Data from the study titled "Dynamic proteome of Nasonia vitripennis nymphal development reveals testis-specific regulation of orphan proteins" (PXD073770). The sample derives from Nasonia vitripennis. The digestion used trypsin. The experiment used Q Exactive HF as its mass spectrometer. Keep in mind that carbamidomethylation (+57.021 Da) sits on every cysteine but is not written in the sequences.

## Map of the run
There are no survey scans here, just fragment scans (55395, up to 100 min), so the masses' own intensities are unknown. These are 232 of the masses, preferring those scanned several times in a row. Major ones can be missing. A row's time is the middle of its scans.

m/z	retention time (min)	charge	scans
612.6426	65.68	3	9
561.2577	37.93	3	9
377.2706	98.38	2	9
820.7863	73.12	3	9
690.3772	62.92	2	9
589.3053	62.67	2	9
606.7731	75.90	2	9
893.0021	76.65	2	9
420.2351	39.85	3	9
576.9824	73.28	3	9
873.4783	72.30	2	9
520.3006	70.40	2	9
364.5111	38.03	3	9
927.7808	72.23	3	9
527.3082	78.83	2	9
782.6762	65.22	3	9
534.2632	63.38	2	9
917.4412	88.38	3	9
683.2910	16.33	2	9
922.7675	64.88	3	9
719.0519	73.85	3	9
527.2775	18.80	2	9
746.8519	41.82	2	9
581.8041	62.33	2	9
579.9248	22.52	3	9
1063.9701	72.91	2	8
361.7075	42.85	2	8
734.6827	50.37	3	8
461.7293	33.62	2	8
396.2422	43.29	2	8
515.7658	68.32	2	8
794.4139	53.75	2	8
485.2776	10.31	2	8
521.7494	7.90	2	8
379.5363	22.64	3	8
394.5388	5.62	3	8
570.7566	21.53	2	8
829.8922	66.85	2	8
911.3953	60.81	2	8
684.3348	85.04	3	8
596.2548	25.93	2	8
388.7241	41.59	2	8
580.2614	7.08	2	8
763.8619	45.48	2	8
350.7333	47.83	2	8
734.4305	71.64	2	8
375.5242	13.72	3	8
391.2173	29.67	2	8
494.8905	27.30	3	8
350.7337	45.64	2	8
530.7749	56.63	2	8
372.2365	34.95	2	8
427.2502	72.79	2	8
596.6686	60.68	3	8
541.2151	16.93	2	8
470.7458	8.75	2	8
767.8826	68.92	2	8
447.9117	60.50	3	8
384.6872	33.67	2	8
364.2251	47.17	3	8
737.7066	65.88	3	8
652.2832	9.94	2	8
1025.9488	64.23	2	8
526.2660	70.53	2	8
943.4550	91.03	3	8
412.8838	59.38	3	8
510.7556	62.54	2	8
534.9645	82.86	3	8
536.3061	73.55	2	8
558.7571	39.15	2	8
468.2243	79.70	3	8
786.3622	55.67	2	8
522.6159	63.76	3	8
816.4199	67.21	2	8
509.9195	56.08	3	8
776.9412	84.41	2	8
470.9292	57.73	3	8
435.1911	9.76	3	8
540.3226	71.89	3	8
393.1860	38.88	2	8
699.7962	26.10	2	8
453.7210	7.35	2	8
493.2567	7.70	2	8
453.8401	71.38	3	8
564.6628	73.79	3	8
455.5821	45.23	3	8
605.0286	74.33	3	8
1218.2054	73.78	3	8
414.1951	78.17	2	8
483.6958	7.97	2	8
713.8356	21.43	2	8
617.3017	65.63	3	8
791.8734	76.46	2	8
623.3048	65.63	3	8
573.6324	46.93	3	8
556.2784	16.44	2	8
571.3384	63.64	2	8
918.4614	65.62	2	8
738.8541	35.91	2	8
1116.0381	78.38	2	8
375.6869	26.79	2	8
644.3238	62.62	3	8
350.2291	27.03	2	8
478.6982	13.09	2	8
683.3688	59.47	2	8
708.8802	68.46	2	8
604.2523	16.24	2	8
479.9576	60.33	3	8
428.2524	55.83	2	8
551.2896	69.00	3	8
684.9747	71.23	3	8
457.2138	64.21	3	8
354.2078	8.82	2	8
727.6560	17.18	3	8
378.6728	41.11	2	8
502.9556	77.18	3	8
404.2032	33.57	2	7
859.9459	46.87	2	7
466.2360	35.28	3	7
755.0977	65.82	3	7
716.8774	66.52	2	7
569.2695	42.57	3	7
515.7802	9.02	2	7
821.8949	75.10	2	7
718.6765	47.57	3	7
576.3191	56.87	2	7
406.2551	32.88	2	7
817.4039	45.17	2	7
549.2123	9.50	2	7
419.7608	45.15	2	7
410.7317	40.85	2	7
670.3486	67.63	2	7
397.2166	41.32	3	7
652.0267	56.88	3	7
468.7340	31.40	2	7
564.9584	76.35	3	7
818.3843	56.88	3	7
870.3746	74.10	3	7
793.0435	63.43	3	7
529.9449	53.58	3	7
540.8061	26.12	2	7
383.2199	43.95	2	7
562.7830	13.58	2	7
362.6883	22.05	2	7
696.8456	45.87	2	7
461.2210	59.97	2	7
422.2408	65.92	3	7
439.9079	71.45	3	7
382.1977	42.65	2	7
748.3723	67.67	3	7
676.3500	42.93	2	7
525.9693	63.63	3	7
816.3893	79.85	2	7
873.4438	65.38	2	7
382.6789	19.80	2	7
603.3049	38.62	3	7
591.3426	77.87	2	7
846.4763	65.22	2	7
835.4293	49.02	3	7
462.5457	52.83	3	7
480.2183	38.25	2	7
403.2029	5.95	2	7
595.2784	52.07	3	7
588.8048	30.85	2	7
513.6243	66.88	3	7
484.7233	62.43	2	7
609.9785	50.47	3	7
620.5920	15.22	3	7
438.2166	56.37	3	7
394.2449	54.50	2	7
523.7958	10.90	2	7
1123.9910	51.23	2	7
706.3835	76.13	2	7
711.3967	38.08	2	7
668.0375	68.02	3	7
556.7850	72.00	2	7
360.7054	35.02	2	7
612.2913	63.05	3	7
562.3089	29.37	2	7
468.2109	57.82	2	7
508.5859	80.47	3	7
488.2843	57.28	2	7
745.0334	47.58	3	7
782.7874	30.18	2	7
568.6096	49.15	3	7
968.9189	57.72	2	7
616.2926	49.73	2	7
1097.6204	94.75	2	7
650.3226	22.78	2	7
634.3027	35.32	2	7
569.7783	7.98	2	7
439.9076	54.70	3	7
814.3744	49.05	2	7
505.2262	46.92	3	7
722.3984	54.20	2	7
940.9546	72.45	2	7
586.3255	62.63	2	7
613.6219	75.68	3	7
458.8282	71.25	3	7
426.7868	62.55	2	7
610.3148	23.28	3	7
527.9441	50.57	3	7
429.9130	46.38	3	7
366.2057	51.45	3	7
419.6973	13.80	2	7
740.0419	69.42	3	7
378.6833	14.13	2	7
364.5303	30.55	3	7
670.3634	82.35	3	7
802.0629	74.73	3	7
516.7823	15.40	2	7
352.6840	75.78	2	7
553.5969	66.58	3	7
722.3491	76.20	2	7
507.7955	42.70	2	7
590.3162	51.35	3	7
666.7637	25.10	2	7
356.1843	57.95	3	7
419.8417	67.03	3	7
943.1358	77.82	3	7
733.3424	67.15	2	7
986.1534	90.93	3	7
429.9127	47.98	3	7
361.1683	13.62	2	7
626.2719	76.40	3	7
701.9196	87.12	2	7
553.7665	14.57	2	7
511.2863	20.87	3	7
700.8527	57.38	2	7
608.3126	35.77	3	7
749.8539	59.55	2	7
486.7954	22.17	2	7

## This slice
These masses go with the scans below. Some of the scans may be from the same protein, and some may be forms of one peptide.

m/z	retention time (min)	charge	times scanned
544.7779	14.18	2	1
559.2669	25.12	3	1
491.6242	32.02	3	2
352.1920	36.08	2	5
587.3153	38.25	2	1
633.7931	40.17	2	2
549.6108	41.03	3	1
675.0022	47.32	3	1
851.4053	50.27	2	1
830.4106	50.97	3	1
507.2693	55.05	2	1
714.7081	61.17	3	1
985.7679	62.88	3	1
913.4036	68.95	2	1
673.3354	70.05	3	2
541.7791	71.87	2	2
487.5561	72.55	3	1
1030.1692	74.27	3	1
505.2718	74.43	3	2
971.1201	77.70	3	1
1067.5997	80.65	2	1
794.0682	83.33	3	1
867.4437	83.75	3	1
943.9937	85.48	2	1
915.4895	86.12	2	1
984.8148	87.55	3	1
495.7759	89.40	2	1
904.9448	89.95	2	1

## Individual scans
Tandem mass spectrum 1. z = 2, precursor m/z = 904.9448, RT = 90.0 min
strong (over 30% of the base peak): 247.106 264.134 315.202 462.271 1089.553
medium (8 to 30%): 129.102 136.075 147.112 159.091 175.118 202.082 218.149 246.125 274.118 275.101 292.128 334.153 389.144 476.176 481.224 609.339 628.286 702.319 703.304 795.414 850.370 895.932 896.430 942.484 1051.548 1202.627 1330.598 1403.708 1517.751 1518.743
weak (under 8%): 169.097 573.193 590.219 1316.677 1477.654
Top candidate: QYNSNLFFWFFPAK
Conf.: firm
From: Carboxypeptidase (100119114, A0A7M7LNG0)
Fragment assignments: y1-H2O 129.102, immonium Y 136.075, y1 147.112, immonium W 159.091, PA internal 169.097, NS internal 202.082, y2 218.149, a2 264.134, b2-H2O 274.118, b2-NH3 275.101, b2 292.128, y3 315.202, FW internal 334.153, b3-NH3 389.144, y4 462.271, b4-NH3 476.176, FFW internal 481.224, b5-NH3 590.219, y5 609.339, FFWF internal 628.286, b6-H2O 702.319, b6-NH3 703.304, y6 795.414, b7-NH3 850.370, prec-H2O^2+ 895.932, prec-NH3^2+ 896.430, y7 942.484, y8 1089.553, y9 1202.627, y10 1316.677, y11 1403.708, b11-NH3 1477.654, y12 1517.751, y12 isotope 1518.743

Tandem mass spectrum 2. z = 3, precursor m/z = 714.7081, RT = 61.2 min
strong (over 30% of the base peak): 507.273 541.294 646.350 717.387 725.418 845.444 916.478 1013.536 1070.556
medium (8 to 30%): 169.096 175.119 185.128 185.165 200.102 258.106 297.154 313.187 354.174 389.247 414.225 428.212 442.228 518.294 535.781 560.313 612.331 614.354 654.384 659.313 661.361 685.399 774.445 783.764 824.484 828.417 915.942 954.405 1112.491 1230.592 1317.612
Top candidate: LHTENCAQISTILTGQSLR
Conf.: good
From: COMM domain-containing protein 4 (A0A7M7G8S8)
Fragment assignments: y1 175.119, y5 560.313, y6 661.361, y7 774.445, b8 954.405

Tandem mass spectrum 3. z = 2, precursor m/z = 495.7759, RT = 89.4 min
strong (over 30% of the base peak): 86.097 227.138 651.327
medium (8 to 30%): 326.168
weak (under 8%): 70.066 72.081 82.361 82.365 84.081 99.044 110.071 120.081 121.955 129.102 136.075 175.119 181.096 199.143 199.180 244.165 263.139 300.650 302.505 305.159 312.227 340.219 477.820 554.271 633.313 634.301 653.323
Top candidate: [Acetyl]-ALIPTMFR
Conf.: firm
From: SHSP domain-containing protein (100114572, A0A7M7QS06)
Fragment assignments: immonium P 70.066, immonium L/I 86.097, immonium F 120.081, y1 175.119, a2 199.143, b2 227.138, y2-NH3 305.159, a3 312.227, y5^2+ 326.168, b3 340.219, y4 554.271, y5-H2O 633.313, y5-NH3 634.301, y5 651.327

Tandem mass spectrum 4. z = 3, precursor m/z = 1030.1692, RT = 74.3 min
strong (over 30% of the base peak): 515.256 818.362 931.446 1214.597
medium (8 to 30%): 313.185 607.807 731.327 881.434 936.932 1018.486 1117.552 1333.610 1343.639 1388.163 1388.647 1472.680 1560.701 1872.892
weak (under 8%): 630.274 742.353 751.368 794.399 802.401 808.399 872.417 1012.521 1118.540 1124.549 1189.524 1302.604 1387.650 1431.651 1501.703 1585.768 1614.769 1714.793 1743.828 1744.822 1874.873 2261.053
Top candidate: unknown

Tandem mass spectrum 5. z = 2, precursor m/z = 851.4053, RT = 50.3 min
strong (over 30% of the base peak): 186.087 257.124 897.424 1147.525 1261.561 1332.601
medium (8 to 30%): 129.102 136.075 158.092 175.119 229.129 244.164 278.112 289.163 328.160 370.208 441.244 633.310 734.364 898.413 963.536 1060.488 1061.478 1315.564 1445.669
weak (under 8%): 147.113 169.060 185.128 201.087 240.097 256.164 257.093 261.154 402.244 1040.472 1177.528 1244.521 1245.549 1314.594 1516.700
Top candidate: NAAIANSYYTCAINR
Conf.: firm
From: Beta-ureidopropionase (A0A7M7QPC0)
Fragment assignments: immonium Y 136.075, a2 158.092, b2-NH3 169.060, y1 175.119, AI internal 185.128, b2 186.087, a3 229.129, b3-NH3 240.097, AAI internal 256.164, b3 257.124, y2 289.163, b4 370.208, y3 402.244, b5 441.244, y5 633.310, y6 734.364, y7 897.424, y8 1060.488, y9 1147.525, y10-NH3 1244.521, y10 1261.561, y11-H2O 1314.594, y11-NH3 1315.564, y11 1332.601, y12 1445.669, y13 1516.700

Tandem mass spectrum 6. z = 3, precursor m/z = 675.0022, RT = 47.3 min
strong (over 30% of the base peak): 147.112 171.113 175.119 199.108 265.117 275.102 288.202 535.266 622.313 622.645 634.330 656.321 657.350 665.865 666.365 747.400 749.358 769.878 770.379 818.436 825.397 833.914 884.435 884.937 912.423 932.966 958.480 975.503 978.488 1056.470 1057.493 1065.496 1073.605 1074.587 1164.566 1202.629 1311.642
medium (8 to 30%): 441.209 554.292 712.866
Top candidate: SAPTQNIFVSCASDKEIR
Conf.: firm
From: WD repeat-containing protein 34 (A0A7M7Q9W0)
Fragment assignments: y1 175.119, y2 288.202, PTQN internal 441.209, PTQNI internal 554.292, y16^3+ 622.313, y16^3+ isotope 622.645, y11^2+ 656.321, y12^2+ 712.866, y6 747.400, y13^2+ 769.878, y13^2+ isotope 770.379, y7 818.436, y14-NH3^2+ 825.397, y14^2+ 833.914, y15^2+ 884.435, y15^2+ isotope 884.937, y16^2+ 932.966, y9 1065.496, y10 1164.566, y11 1311.642

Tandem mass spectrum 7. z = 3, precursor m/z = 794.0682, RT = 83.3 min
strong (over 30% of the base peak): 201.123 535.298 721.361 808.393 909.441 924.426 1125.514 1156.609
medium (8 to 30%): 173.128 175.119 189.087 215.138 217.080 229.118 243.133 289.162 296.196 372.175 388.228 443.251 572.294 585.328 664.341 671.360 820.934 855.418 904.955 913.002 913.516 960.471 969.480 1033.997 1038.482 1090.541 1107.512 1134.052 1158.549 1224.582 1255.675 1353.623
Top candidate: LSLEEVLDKEVSETSGEFVNR
Conf.: firm
From: Beta-ureidopropionase (A0A7M7QPC0)
Fragment assignments: a2 173.128, y1 175.119, TS internal 189.087, b2 201.123, LE-CO internal 215.138, SE internal 217.080, EV internal 229.118, LE internal 243.133, y2 289.162, b3-H2O 296.196, LEE internal 372.175, y3 388.228, b4 443.251, y4 535.298, b5 572.294, y5 664.341, b6 671.360, y6 721.361, y7 808.393, y15^2+ 855.418, y16^2+ 904.955, y8 909.441, y17-H2O^2+ 960.471, y17^2+ 969.480, y18^2+ 1033.997, y9 1038.482, y19^2+ 1090.541, y10-H2O 1107.512, y10 1125.514, y20^2+ 1134.052, b10 1156.609, y11 1224.582, b11 1255.675, y12 1353.623

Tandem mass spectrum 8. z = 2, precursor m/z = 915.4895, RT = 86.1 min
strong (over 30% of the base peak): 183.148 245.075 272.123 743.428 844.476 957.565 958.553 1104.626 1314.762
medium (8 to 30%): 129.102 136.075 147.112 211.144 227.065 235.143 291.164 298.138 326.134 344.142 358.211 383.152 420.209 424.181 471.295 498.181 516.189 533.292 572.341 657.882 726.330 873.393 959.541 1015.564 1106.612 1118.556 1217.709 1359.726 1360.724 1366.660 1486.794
Top candidate: EDVGDPLFLTPLIESGK
Conf.: good
From: Carboxypeptidase (100119114, A0A7M7LNG0)
Fragment assignments: y1-H2O 129.102, y1 147.112, PL-CO internal 183.148, PL internal 211.144, b2-H2O 227.065, b2 245.075, DVG internal 272.123, y3 291.164, b3-H2O 326.134, b3 344.142, PLF internal 358.211, b4-H2O 383.152, y4 420.209, PLFL internal 471.295, b5-H2O 498.181, b5 516.189, y5 533.292, PLFLT internal 572.341, y12^2+ 657.882, b7 726.330, y7 743.428, y8 844.476, b8 873.393, y9 957.565, y10 1104.626, y11 1217.709, y12 1314.762, y14 1486.794

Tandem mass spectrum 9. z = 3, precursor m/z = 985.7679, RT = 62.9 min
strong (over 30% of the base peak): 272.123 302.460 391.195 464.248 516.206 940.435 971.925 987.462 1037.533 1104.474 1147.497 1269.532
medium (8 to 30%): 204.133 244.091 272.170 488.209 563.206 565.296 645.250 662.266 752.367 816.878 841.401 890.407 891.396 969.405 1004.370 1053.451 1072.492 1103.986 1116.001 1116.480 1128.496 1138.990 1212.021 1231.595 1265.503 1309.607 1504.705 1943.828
Top candidate: VGDFNESTYYM[Oxidation]EGNTGHPVFETPYGK
Conf.: firm
From: Beta-ureidopropionase (A0A7M7QPC0)
Fragment assignments: y2 204.133, NE internal 244.091, b3 272.123, y4 464.248, b5-NH3 516.206, y5 565.296, b6-NH3 645.250, b6 662.266, y14^2+ 752.367, y15^2+ 816.878, y7 841.401, y16^2+ 890.407, y17^2+ 971.925, y9 1037.533, y18^2+ 1053.451, y19^2+ 1103.986, y20-NH3^2+ 1138.990, y20^2+ 1147.497, y21^2+ 1212.021, y11 1231.595

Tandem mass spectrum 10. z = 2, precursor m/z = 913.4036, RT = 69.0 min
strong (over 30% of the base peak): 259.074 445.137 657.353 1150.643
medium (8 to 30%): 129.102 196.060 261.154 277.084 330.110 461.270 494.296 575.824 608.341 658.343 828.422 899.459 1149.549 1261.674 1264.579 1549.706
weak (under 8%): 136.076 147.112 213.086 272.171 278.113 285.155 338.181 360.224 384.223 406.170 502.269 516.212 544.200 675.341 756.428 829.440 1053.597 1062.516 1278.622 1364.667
Top candidate: EM[Oxidation]ADVDSYAGYFTVNK
Conf.: firm
From: Carboxypeptidase (100119114, A0A7M7LNG0)
Fragment assignments: y1-H2O 129.102, immonium Y 136.076, y1 147.112, b2-CH4SO 213.086, b2-H2O 259.074, y2 261.154, b2 277.084, b3-H2O 330.110, y3 360.224, b4-H2O 445.137, y4 461.270, b5-H2O 544.200, y5 608.341, y7 828.422, y8 899.459, y9 1062.516, y10 1149.549, y11 1264.579, y14 1549.706

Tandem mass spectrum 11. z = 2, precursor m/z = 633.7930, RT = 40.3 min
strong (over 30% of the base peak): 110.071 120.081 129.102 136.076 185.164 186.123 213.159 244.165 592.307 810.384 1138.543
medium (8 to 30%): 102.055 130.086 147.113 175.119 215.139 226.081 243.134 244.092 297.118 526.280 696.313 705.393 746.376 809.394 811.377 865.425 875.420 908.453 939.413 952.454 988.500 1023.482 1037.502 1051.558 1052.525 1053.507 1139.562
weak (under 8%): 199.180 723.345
Top candidate: ENASCLSFNPK
Conf.: firm
From: WD repeat-containing protein 34 (A0A7M7Q9W0)
Fragment assignments: a1 102.055, immonium F 120.081, y1-H2O 129.102, y1-NH3 130.086, y1 147.113, b2-H2O 226.081, b2 244.092, y2 244.165, b3-H2O 297.118, y5 592.307, y6 705.393, y7 865.425, y8 952.454, y9 1023.482

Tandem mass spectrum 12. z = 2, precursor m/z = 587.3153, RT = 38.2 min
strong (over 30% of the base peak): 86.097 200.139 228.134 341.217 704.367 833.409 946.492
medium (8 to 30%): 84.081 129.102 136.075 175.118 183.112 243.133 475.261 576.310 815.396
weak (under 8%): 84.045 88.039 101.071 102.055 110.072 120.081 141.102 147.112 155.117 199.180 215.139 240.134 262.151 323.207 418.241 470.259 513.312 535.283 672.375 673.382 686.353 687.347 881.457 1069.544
Top candidate: NLLEQTGGVSR
Conf.: firm
From: SHSP domain-containing protein (100114572, A0A7M7QS06)
Fragment assignments: immonium E-H2O 84.045, immonium L/I 86.097, immonium Q 101.071, immonium E 102.055, y1 175.118, a2 200.139, LE-CO internal 215.139, b2 228.134, LE internal 243.133, y2 262.151, b3-H2O 323.207, b3 341.217, y4 418.241, b4 470.259, y5 475.261, y6 576.310, y7-H2O 686.353, y7-NH3 687.347, y7 704.367, y8-H2O 815.396, y8 833.409, y9 946.492

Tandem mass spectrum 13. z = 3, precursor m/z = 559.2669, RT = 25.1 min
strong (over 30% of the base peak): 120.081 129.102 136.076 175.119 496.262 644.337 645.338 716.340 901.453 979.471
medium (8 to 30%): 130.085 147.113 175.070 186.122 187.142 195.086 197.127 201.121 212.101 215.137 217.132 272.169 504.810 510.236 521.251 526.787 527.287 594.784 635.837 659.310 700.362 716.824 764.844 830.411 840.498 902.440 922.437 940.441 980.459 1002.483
Top candidate: FPNEFTSGDGKPSHR
Conf.: firm
From: Beta-ureidopropionase (A0A7M7QPC0)
Fragment assignments: immonium F 120.081, y1 175.119, a2 217.132, y4 496.262, y10^2+ 521.251, y11^2+ 594.784, y12^2+ 659.310, y13^2+ 716.340, y9-H2O 922.437, y9 940.441

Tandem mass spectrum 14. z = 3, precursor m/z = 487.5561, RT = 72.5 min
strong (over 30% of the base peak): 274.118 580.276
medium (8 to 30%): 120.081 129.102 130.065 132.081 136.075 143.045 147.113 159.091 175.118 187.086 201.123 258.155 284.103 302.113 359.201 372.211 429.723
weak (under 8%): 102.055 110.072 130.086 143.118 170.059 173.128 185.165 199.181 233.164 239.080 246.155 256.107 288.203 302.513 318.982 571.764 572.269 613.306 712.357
Top candidate: DWWDDLDRPSR
Conf.: firm
From: SHSP domain-containing protein (100114572, A0A7M7QS06)
Fragment assignments: immonium W 159.091, y1 175.118, y4^2+ 258.155, a2 274.118, b2-H2O 284.103, b2 302.113, y3 359.201, y6^2+ 372.211, y7^2+ 429.723, y9-NH3^2+ 571.764, y9-NH3^2+ isotope 572.269, y9^2+ 580.276, y5-NH3 613.306

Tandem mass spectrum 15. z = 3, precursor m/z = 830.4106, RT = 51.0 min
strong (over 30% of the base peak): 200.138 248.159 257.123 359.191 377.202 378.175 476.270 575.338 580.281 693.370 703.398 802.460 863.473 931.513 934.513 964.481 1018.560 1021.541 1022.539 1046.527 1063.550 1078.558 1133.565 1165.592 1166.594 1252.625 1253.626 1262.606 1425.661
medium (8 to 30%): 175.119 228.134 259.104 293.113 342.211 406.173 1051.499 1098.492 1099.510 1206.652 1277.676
Top candidate: AANIQTEHVVYESDEVQVVETK picked at isotope +1
Conf.: firm
From: WD repeat-containing protein 34 (A0A7M7Q9W0)
Fragment assignments: NI-CO internal 200.138, NI internal 228.134, y2 248.159, b3 257.123, YE internal 293.113, y3-H2O 359.191, y3 377.202, y4 476.270, y5 575.338, y6 703.398, y7 802.460, y8 931.513, b9 964.481, y9 1046.527, y18-NH3^2+ 1051.499, b10 1063.550, y10 1133.565, y11 1262.606, y12 1425.661

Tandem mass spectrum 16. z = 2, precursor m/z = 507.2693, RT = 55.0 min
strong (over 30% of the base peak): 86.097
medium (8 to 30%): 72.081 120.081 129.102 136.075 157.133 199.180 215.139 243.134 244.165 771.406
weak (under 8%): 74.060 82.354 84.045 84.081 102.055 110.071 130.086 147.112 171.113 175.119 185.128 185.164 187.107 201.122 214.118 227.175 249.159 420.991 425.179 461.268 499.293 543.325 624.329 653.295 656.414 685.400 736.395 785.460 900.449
Top candidate: IEFYNLSK
Conf.: firm
From: WD repeat-containing protein 34 (A0A7M7Q9W0)
Fragment assignments: immonium E-H2O 84.045, immonium K-NH3 84.081, immonium L/I 86.097, immonium E 102.055, immonium F 120.081, y1-H2O 129.102, y1-NH3 130.086, immonium Y 136.075, y1 147.112, LS internal 201.122, a2 215.139, b2 243.134, FYN internal 425.179, y4 461.268, y5 624.329, y6 771.406, y7 900.449

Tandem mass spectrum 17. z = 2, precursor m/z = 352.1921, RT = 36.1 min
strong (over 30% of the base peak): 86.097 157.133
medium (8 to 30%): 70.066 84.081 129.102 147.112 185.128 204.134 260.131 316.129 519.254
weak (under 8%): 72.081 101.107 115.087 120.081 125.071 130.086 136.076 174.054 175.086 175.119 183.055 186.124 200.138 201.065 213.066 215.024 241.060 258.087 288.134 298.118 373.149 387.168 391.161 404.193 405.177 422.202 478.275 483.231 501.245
Top candidate: unassigned

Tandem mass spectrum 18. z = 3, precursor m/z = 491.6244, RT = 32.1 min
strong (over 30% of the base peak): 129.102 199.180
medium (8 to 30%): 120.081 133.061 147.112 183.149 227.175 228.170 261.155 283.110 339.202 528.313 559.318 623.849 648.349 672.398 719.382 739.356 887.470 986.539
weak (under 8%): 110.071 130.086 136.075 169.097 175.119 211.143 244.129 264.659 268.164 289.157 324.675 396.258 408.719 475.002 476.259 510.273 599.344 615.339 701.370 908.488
Top candidate: IIPIQHTAAPAVKN
Conf.: good
From: SHSP domain-containing protein (100114572, A0A7M7QS06)
Fragment assignments: immonium H 110.071, y1 133.061, AP internal 169.097, IP-CO internal 183.149, a2 199.180, IP internal 211.143, b2 227.175, VK internal 228.170, y2-NH3 244.129, y2 261.155, y5^2+ 264.659, PAV internal 268.164, PIQ internal 339.202, PAVK internal 396.258, PIQH internal 476.259, y5 528.313, y6 599.344, y12-NH3^2+ 615.339, y12^2+ 623.849, PIQHTA internal 648.349, y9 908.488

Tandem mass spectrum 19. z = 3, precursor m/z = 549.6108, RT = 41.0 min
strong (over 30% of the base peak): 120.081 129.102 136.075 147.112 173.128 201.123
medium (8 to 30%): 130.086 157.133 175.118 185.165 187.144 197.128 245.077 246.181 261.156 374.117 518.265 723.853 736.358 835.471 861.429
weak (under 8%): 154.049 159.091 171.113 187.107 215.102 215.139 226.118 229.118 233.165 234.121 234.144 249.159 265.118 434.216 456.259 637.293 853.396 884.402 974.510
Top candidate: SIVDEEIDEEKVNK
Conf.: good
From: COMM domain-containing protein 4 (A0A7M7G8S8)
Fragment assignments: y1-H2O 129.102, y1-NH3 130.086, y1 147.112, a2 173.128, b2 201.123, y2 261.156, DEE internal 374.117, y12^2+ 723.853, y7 861.429, y8 974.510

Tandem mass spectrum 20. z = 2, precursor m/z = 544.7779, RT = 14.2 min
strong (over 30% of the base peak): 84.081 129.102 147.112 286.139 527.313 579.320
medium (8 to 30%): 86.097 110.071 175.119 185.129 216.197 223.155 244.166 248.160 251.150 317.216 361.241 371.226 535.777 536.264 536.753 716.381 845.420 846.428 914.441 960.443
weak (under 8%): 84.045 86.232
Top candidate: KDEHGFISR
Conf.: firm
From: SHSP domain-containing protein (100114572, A0A7M7QS06)
Fragment assignments: immonium E-H2O 84.045, immonium K-NH3 84.081, immonium L/I 86.097, immonium H 110.071, y1 175.119, prec-H2O^2+ 535.777, prec-NH3^2+ 536.264, y5 579.320, y6 716.381, y7 845.420, b8 914.441, y8 960.443

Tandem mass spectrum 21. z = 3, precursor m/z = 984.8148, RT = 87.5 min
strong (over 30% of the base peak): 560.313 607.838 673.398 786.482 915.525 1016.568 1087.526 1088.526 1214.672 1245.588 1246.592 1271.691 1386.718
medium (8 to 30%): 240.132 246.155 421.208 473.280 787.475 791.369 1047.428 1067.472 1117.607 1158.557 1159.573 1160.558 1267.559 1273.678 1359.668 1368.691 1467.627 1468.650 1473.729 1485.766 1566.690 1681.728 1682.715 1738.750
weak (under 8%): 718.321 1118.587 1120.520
Top candidate: EKYPWSEFAEEAVDGPTTELLSNLAR
Conf.: firm
From: Beta-ureidopropionase (A0A7M7QPC0)
Fragment assignments: b2-H2O 240.132, y2 246.155, b3 421.208, y4 473.280, y5 560.313, y11^2+ 607.838, y6 673.398, PWSEFA internal 718.321, y7 786.482, b6 791.369, y8 915.525, y9 1016.568, b8 1067.472, y10 1117.607, y11 1214.672, b10 1267.559, y12 1271.691, y13-H2O 1368.691, y13 1386.718, b12 1467.627, y14 1485.766, b13 1566.690, b14 1681.728, b15 1738.750

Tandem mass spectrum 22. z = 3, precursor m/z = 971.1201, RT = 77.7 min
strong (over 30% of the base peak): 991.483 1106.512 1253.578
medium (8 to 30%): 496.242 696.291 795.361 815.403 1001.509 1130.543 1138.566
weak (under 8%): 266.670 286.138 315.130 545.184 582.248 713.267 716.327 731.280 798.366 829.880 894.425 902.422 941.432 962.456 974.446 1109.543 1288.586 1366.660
Top candidate: CKLDQAVSVEGDENIFDPVVNEYDR
Conf.: firm
From: WD repeat-containing protein 34 (A0A7M7Q9W0)
Fragment assignments: VEG internal 286.138, DQA internal 315.130, y8^2+ 496.242, y4 582.248, y5 696.291, b6 716.327, y6 795.361, b7-NH3 798.366, b7 815.403, b15^2+ 829.880, y7 894.425, b8 902.422, y8-NH3 974.446, y8 991.483, b9 1001.509, y9 1106.512, b10 1130.543, y10 1253.578, y11 1366.660

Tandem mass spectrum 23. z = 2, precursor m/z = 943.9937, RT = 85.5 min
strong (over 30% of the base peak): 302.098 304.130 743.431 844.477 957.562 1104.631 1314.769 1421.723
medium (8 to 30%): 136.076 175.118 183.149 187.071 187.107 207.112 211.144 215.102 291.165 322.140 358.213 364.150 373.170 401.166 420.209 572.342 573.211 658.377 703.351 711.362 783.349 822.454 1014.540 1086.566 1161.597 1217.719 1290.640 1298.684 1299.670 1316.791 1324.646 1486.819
Against scan 8, this peptide measures about 57.01 Da heavier. Recurring here: scan 8's y4, y7, y8, y9, y10, y11, y12 and y14. Moved by the same mass: scan 8's b5 to 573.211 (b6 here), b7 to 783.349 (b8 here).
Top candidate: GEDVGDPLFLTPLIESGK
Conf.: firm
From: Carboxypeptidase (100119114, A0A7M7LNG0)
Fragment assignments: PL-CO internal 183.149, b2 187.071, y2-NH3 187.107, PL internal 211.144, DV internal 215.102, y3 291.165, b3 302.098, PLF internal 358.213, a4 373.170, b4 401.166, y4 420.209, PLFLT internal 572.342, b6 573.211, y7 743.431, b8 783.349, y8 844.477, y9 957.562, y10 1104.631, y11 1217.719, y12 1314.769, y14 1486.819

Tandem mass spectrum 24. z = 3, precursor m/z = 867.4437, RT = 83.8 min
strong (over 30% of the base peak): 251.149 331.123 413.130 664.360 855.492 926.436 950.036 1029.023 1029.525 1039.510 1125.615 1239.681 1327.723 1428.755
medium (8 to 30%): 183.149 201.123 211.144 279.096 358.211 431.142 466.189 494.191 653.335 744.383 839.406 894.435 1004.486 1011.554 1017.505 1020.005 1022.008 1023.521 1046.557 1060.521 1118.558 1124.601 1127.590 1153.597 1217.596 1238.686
Top candidate: EGEDVGDPLFLTPLIESGKIDEAR
Conf.: tentative
From: Carboxypeptidase (100119114, A0A7M7LNG0), if the peptide is right
Fragment assignments: PLF internal 358.211, b4-H2O 413.130, b4 431.142, y12^2+ 664.360, y17^2+ 950.036, y9 1004.486, y12 1327.723, y13 1428.755

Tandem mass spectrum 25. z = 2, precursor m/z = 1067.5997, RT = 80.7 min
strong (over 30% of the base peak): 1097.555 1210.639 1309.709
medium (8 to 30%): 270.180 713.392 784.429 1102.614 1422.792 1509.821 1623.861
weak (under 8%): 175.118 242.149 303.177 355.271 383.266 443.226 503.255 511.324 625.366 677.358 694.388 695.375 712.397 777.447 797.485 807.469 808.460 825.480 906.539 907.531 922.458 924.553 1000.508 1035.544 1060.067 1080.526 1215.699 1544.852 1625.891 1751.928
Top candidate: VGLIQNSIVLPTDAPIAEQR
Conf.: firm
From: Beta-ureidopropionase (A0A7M7QPC0)
Fragment assignments: y1 175.118, IQ internal 242.149, b3 270.180, y2 303.177, a4 355.271, b4 383.266, IQNS internal 443.226, y4 503.255, b5 511.324, b6 625.366, b7-H2O 694.388, b7-NH3 695.375, b7 712.397, y6 713.392, y7 784.429, a8 797.485, b8-H2O 807.469, b8-NH3 808.460, b8 825.480, b9-H2O 906.539, b9-NH3 907.531, b9 924.553, y9 1000.508, y10-NH3 1080.526, y10 1097.555, y11 1210.639, y12 1309.709, y13 1422.792, y14 1509.821, y15 1623.861, y16 1751.928

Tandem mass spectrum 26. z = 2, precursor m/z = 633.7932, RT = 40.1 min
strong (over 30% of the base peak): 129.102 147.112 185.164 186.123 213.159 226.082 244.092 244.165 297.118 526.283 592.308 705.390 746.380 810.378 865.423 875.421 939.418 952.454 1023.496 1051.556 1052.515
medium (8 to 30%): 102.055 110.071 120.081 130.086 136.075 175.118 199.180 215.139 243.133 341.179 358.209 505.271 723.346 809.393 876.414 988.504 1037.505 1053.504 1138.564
The same precursor as scan 11 and at about the same time. Shared peaks include scan 11's b2, y1, y2, y5, y6, y7, y8 and y9.
Top candidate: ENASCLSFNPK
Conf.: firm
From: WD repeat-containing protein 34 (A0A7M7Q9W0)
Fragment assignments: a1 102.055, immonium F 120.081, y1-H2O 129.102, y1-NH3 130.086, y1 147.112, b2-H2O 226.082, b2 244.092, y2 244.165, b3-H2O 297.118, y3-NH3 341.179, y3 358.209, y4 505.271, y5 592.308, y6 705.390, y7 865.423, y8 952.454, y9 1023.496

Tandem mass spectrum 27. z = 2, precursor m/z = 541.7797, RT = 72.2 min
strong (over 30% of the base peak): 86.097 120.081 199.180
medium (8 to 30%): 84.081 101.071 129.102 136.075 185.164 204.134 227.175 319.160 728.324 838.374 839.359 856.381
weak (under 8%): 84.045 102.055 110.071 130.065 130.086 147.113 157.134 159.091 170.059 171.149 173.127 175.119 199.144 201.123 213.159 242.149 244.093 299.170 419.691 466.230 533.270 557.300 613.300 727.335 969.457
Top candidate: LLQM[Oxidation]FCVR
Conf.: tentative
From: Protein-associating with the carboxyl-terminal domain of ezrin (100678176, A0A7M7GIC1), if the peptide is right
Fragment assignments: immonium Q-NH3 84.045, immonium L/I 86.097, immonium Q 101.071, immonium F 120.081, y1 175.119, a2 199.180, b2 227.175, LQ internal 242.149, prec-NH3^2+ 533.270, y5 728.324, y6-NH3 839.359, y6 856.381, y7 969.457

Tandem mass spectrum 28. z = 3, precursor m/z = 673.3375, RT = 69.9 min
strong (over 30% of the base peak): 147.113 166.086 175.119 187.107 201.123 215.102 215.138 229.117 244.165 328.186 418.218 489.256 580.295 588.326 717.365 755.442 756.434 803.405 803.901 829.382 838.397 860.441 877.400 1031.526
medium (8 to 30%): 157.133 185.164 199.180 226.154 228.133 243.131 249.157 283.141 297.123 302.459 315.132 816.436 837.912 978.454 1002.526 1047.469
Top candidate: LDIPKLDENTCEVAGWR picked at isotope +2
Conf.: firm
From: Beta-ureidopropionase (A0A7M7QPC0)
Fragment assignments: y1 175.119, a2 201.123, VAG internal 228.133, b2 229.117, y3 418.218, y4 489.256, y5 588.326, y6 717.365, y14-NH3^2+ 829.382, y14^2+ 837.912, y7 877.400, y8 978.454

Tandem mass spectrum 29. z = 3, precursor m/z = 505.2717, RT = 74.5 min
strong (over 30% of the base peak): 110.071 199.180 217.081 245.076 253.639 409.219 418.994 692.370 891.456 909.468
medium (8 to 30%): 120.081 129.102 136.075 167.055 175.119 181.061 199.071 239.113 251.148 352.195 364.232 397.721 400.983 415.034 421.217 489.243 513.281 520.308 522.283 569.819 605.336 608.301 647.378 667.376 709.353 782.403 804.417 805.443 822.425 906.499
Top candidate: DELLHTLSVPSFR
Conf.: firm
From: SHSP domain-containing protein (100114572, A0A7M7QS06)
Fragment assignments: immonium H 110.071, immonium F 120.081, y1 175.119, a2 217.081, HT internal 239.113, b2 245.076, LH internal 251.148, y4^2+ 253.639, LHT internal 352.195, LLH internal 364.232, y3 409.219, y4-NH3 489.243, y9-H2O^2+ 513.281, y9^2+ 522.283, y10-H2O^2+ 569.819, y5 605.336, b5 608.301, y6 692.370, b6 709.353, b7-H2O 804.417, b7 822.425, b8-H2O 891.456, y8 906.499, b8 909.468

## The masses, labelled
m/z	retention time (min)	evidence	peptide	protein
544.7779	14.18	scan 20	KDEHGFISR	SHSP domain-containing protein (A0A7M7QS06)
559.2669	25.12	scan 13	FPNEFTSGDGKPSHR	Beta-ureidopropionase (A0A7M7QPC0)
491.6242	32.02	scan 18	IIPIQHTAAPAVKN	SHSP domain-containing protein (A0A7M7QS06)
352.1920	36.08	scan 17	unknown	-
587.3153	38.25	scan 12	NLLEQTGGVSR	SHSP domain-containing protein (A0A7M7QS06)
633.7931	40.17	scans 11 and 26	ENASCLSFNPK	WD repeat-containing protein 34 (A0A7M7Q9W0)
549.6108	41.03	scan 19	SIVDEEIDEEKVNK	COMM domain-containing protein 4 (A0A7M7G8S8)
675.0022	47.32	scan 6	SAPTQNIFVSCASDKEIR	WD repeat-containing protein 34 (A0A7M7Q9W0)
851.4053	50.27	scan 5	NAAIANSYYTCAINR	Beta-ureidopropionase (A0A7M7QPC0)
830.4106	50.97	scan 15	AANIQTEHVVYESDEVQVVETK picked at isotope +1	WD repeat-containing protein 34 (A0A7M7Q9W0)
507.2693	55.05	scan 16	IEFYNLSK	WD repeat-containing protein 34 (A0A7M7Q9W0)
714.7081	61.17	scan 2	LHTENCAQISTILTGQSLR	COMM domain-containing protein 4 (A0A7M7G8S8)
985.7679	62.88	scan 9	VGDFNESTYYM[Oxidation]EGNTGHPVFETPYGK	Beta-ureidopropionase (A0A7M7QPC0)
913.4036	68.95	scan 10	EM[Oxidation]ADVDSYAGYFTVNK	Carboxypeptidase (A0A7M7LNG0)
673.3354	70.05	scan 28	LDIPKLDENTCEVAGWR picked at isotope +2	Beta-ureidopropionase (A0A7M7QPC0)
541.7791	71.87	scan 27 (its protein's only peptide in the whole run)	LLQM[Oxidation]FCVR (uncertain)	Protein-associating with the carboxyl-terminal domain of ezrin (A0A7M7GIC1), if the peptide is right (rests on one peptide)
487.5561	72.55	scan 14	DWWDDLDRPSR	SHSP domain-containing protein (A0A7M7QS06)
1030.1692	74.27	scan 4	unknown	-
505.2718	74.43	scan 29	DELLHTLSVPSFR	SHSP domain-containing protein (A0A7M7QS06)
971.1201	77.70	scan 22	CKLDQAVSVEGDENIFDPVVNEYDR	WD repeat-containing protein 34 (A0A7M7Q9W0)
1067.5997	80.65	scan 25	VGLIQNSIVLPTDAPIAEQR	Beta-ureidopropionase (A0A7M7QPC0)
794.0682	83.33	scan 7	LSLEEVLDKEVSETSGEFVNR	Beta-ureidopropionase (A0A7M7QPC0)
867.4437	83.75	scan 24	EGEDVGDPLFLTPLIESGKIDEAR (uncertain)	Carboxypeptidase (A0A7M7LNG0), if the peptide is right
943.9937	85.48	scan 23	GEDVGDPLFLTPLIESGK	Carboxypeptidase (A0A7M7LNG0)
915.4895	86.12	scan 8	EDVGDPLFLTPLIESGK	Carboxypeptidase (A0A7M7LNG0)
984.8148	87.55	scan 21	EKYPWSEFAEEAVDGPTTELLSNLAR	Beta-ureidopropionase (A0A7M7QPC0)
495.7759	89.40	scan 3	[Acetyl]-ALIPTMFR	SHSP domain-containing protein (A0A7M7QS06)
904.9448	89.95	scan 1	QYNSNLFFWFFPAK	Carboxypeptidase (A0A7M7LNG0)

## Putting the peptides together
- Scans 1, 8, 10 and 23: 4 peptides of Carboxypeptidase (100119114, A0A7M7LNG0). These scans cover residues 35-52 and 66-95 of its 467 residues. Scan 24 may belong here too.
- Scans 2 and 19: 2 peptides of COMM domain-containing protein 4 (A0A7M7G8S8). These scans cover residues 40-53 and 109-127 of its 190 residues.
- Scans 3, 12, 14, 18, 20 and 29: 6 peptides of SHSP domain-containing protein (100114572, A0A7M7QS06). These scans cover residues 2-20, 33-45, 53-63, 104-112 and 155-168 of its 169 residues.
- Scans 5, 7, 9, 13, 21, 25 and 28: 7 peptides of Beta-ureidopropionase (A0A7M7QPC0). These scans cover residues 9-29, 39-55, 72-91, 129-154, 200-225, 272-286 and 292-306 of its 382 residues.
- Scans 6, 11, 15, 16, 22 and 26: 5 peptides of WD repeat-containing protein 34 (A0A7M7Q9W0). These scans cover residues 24-45, 154-161, 323-347, 357-374 and 437-447 of its 471 residues.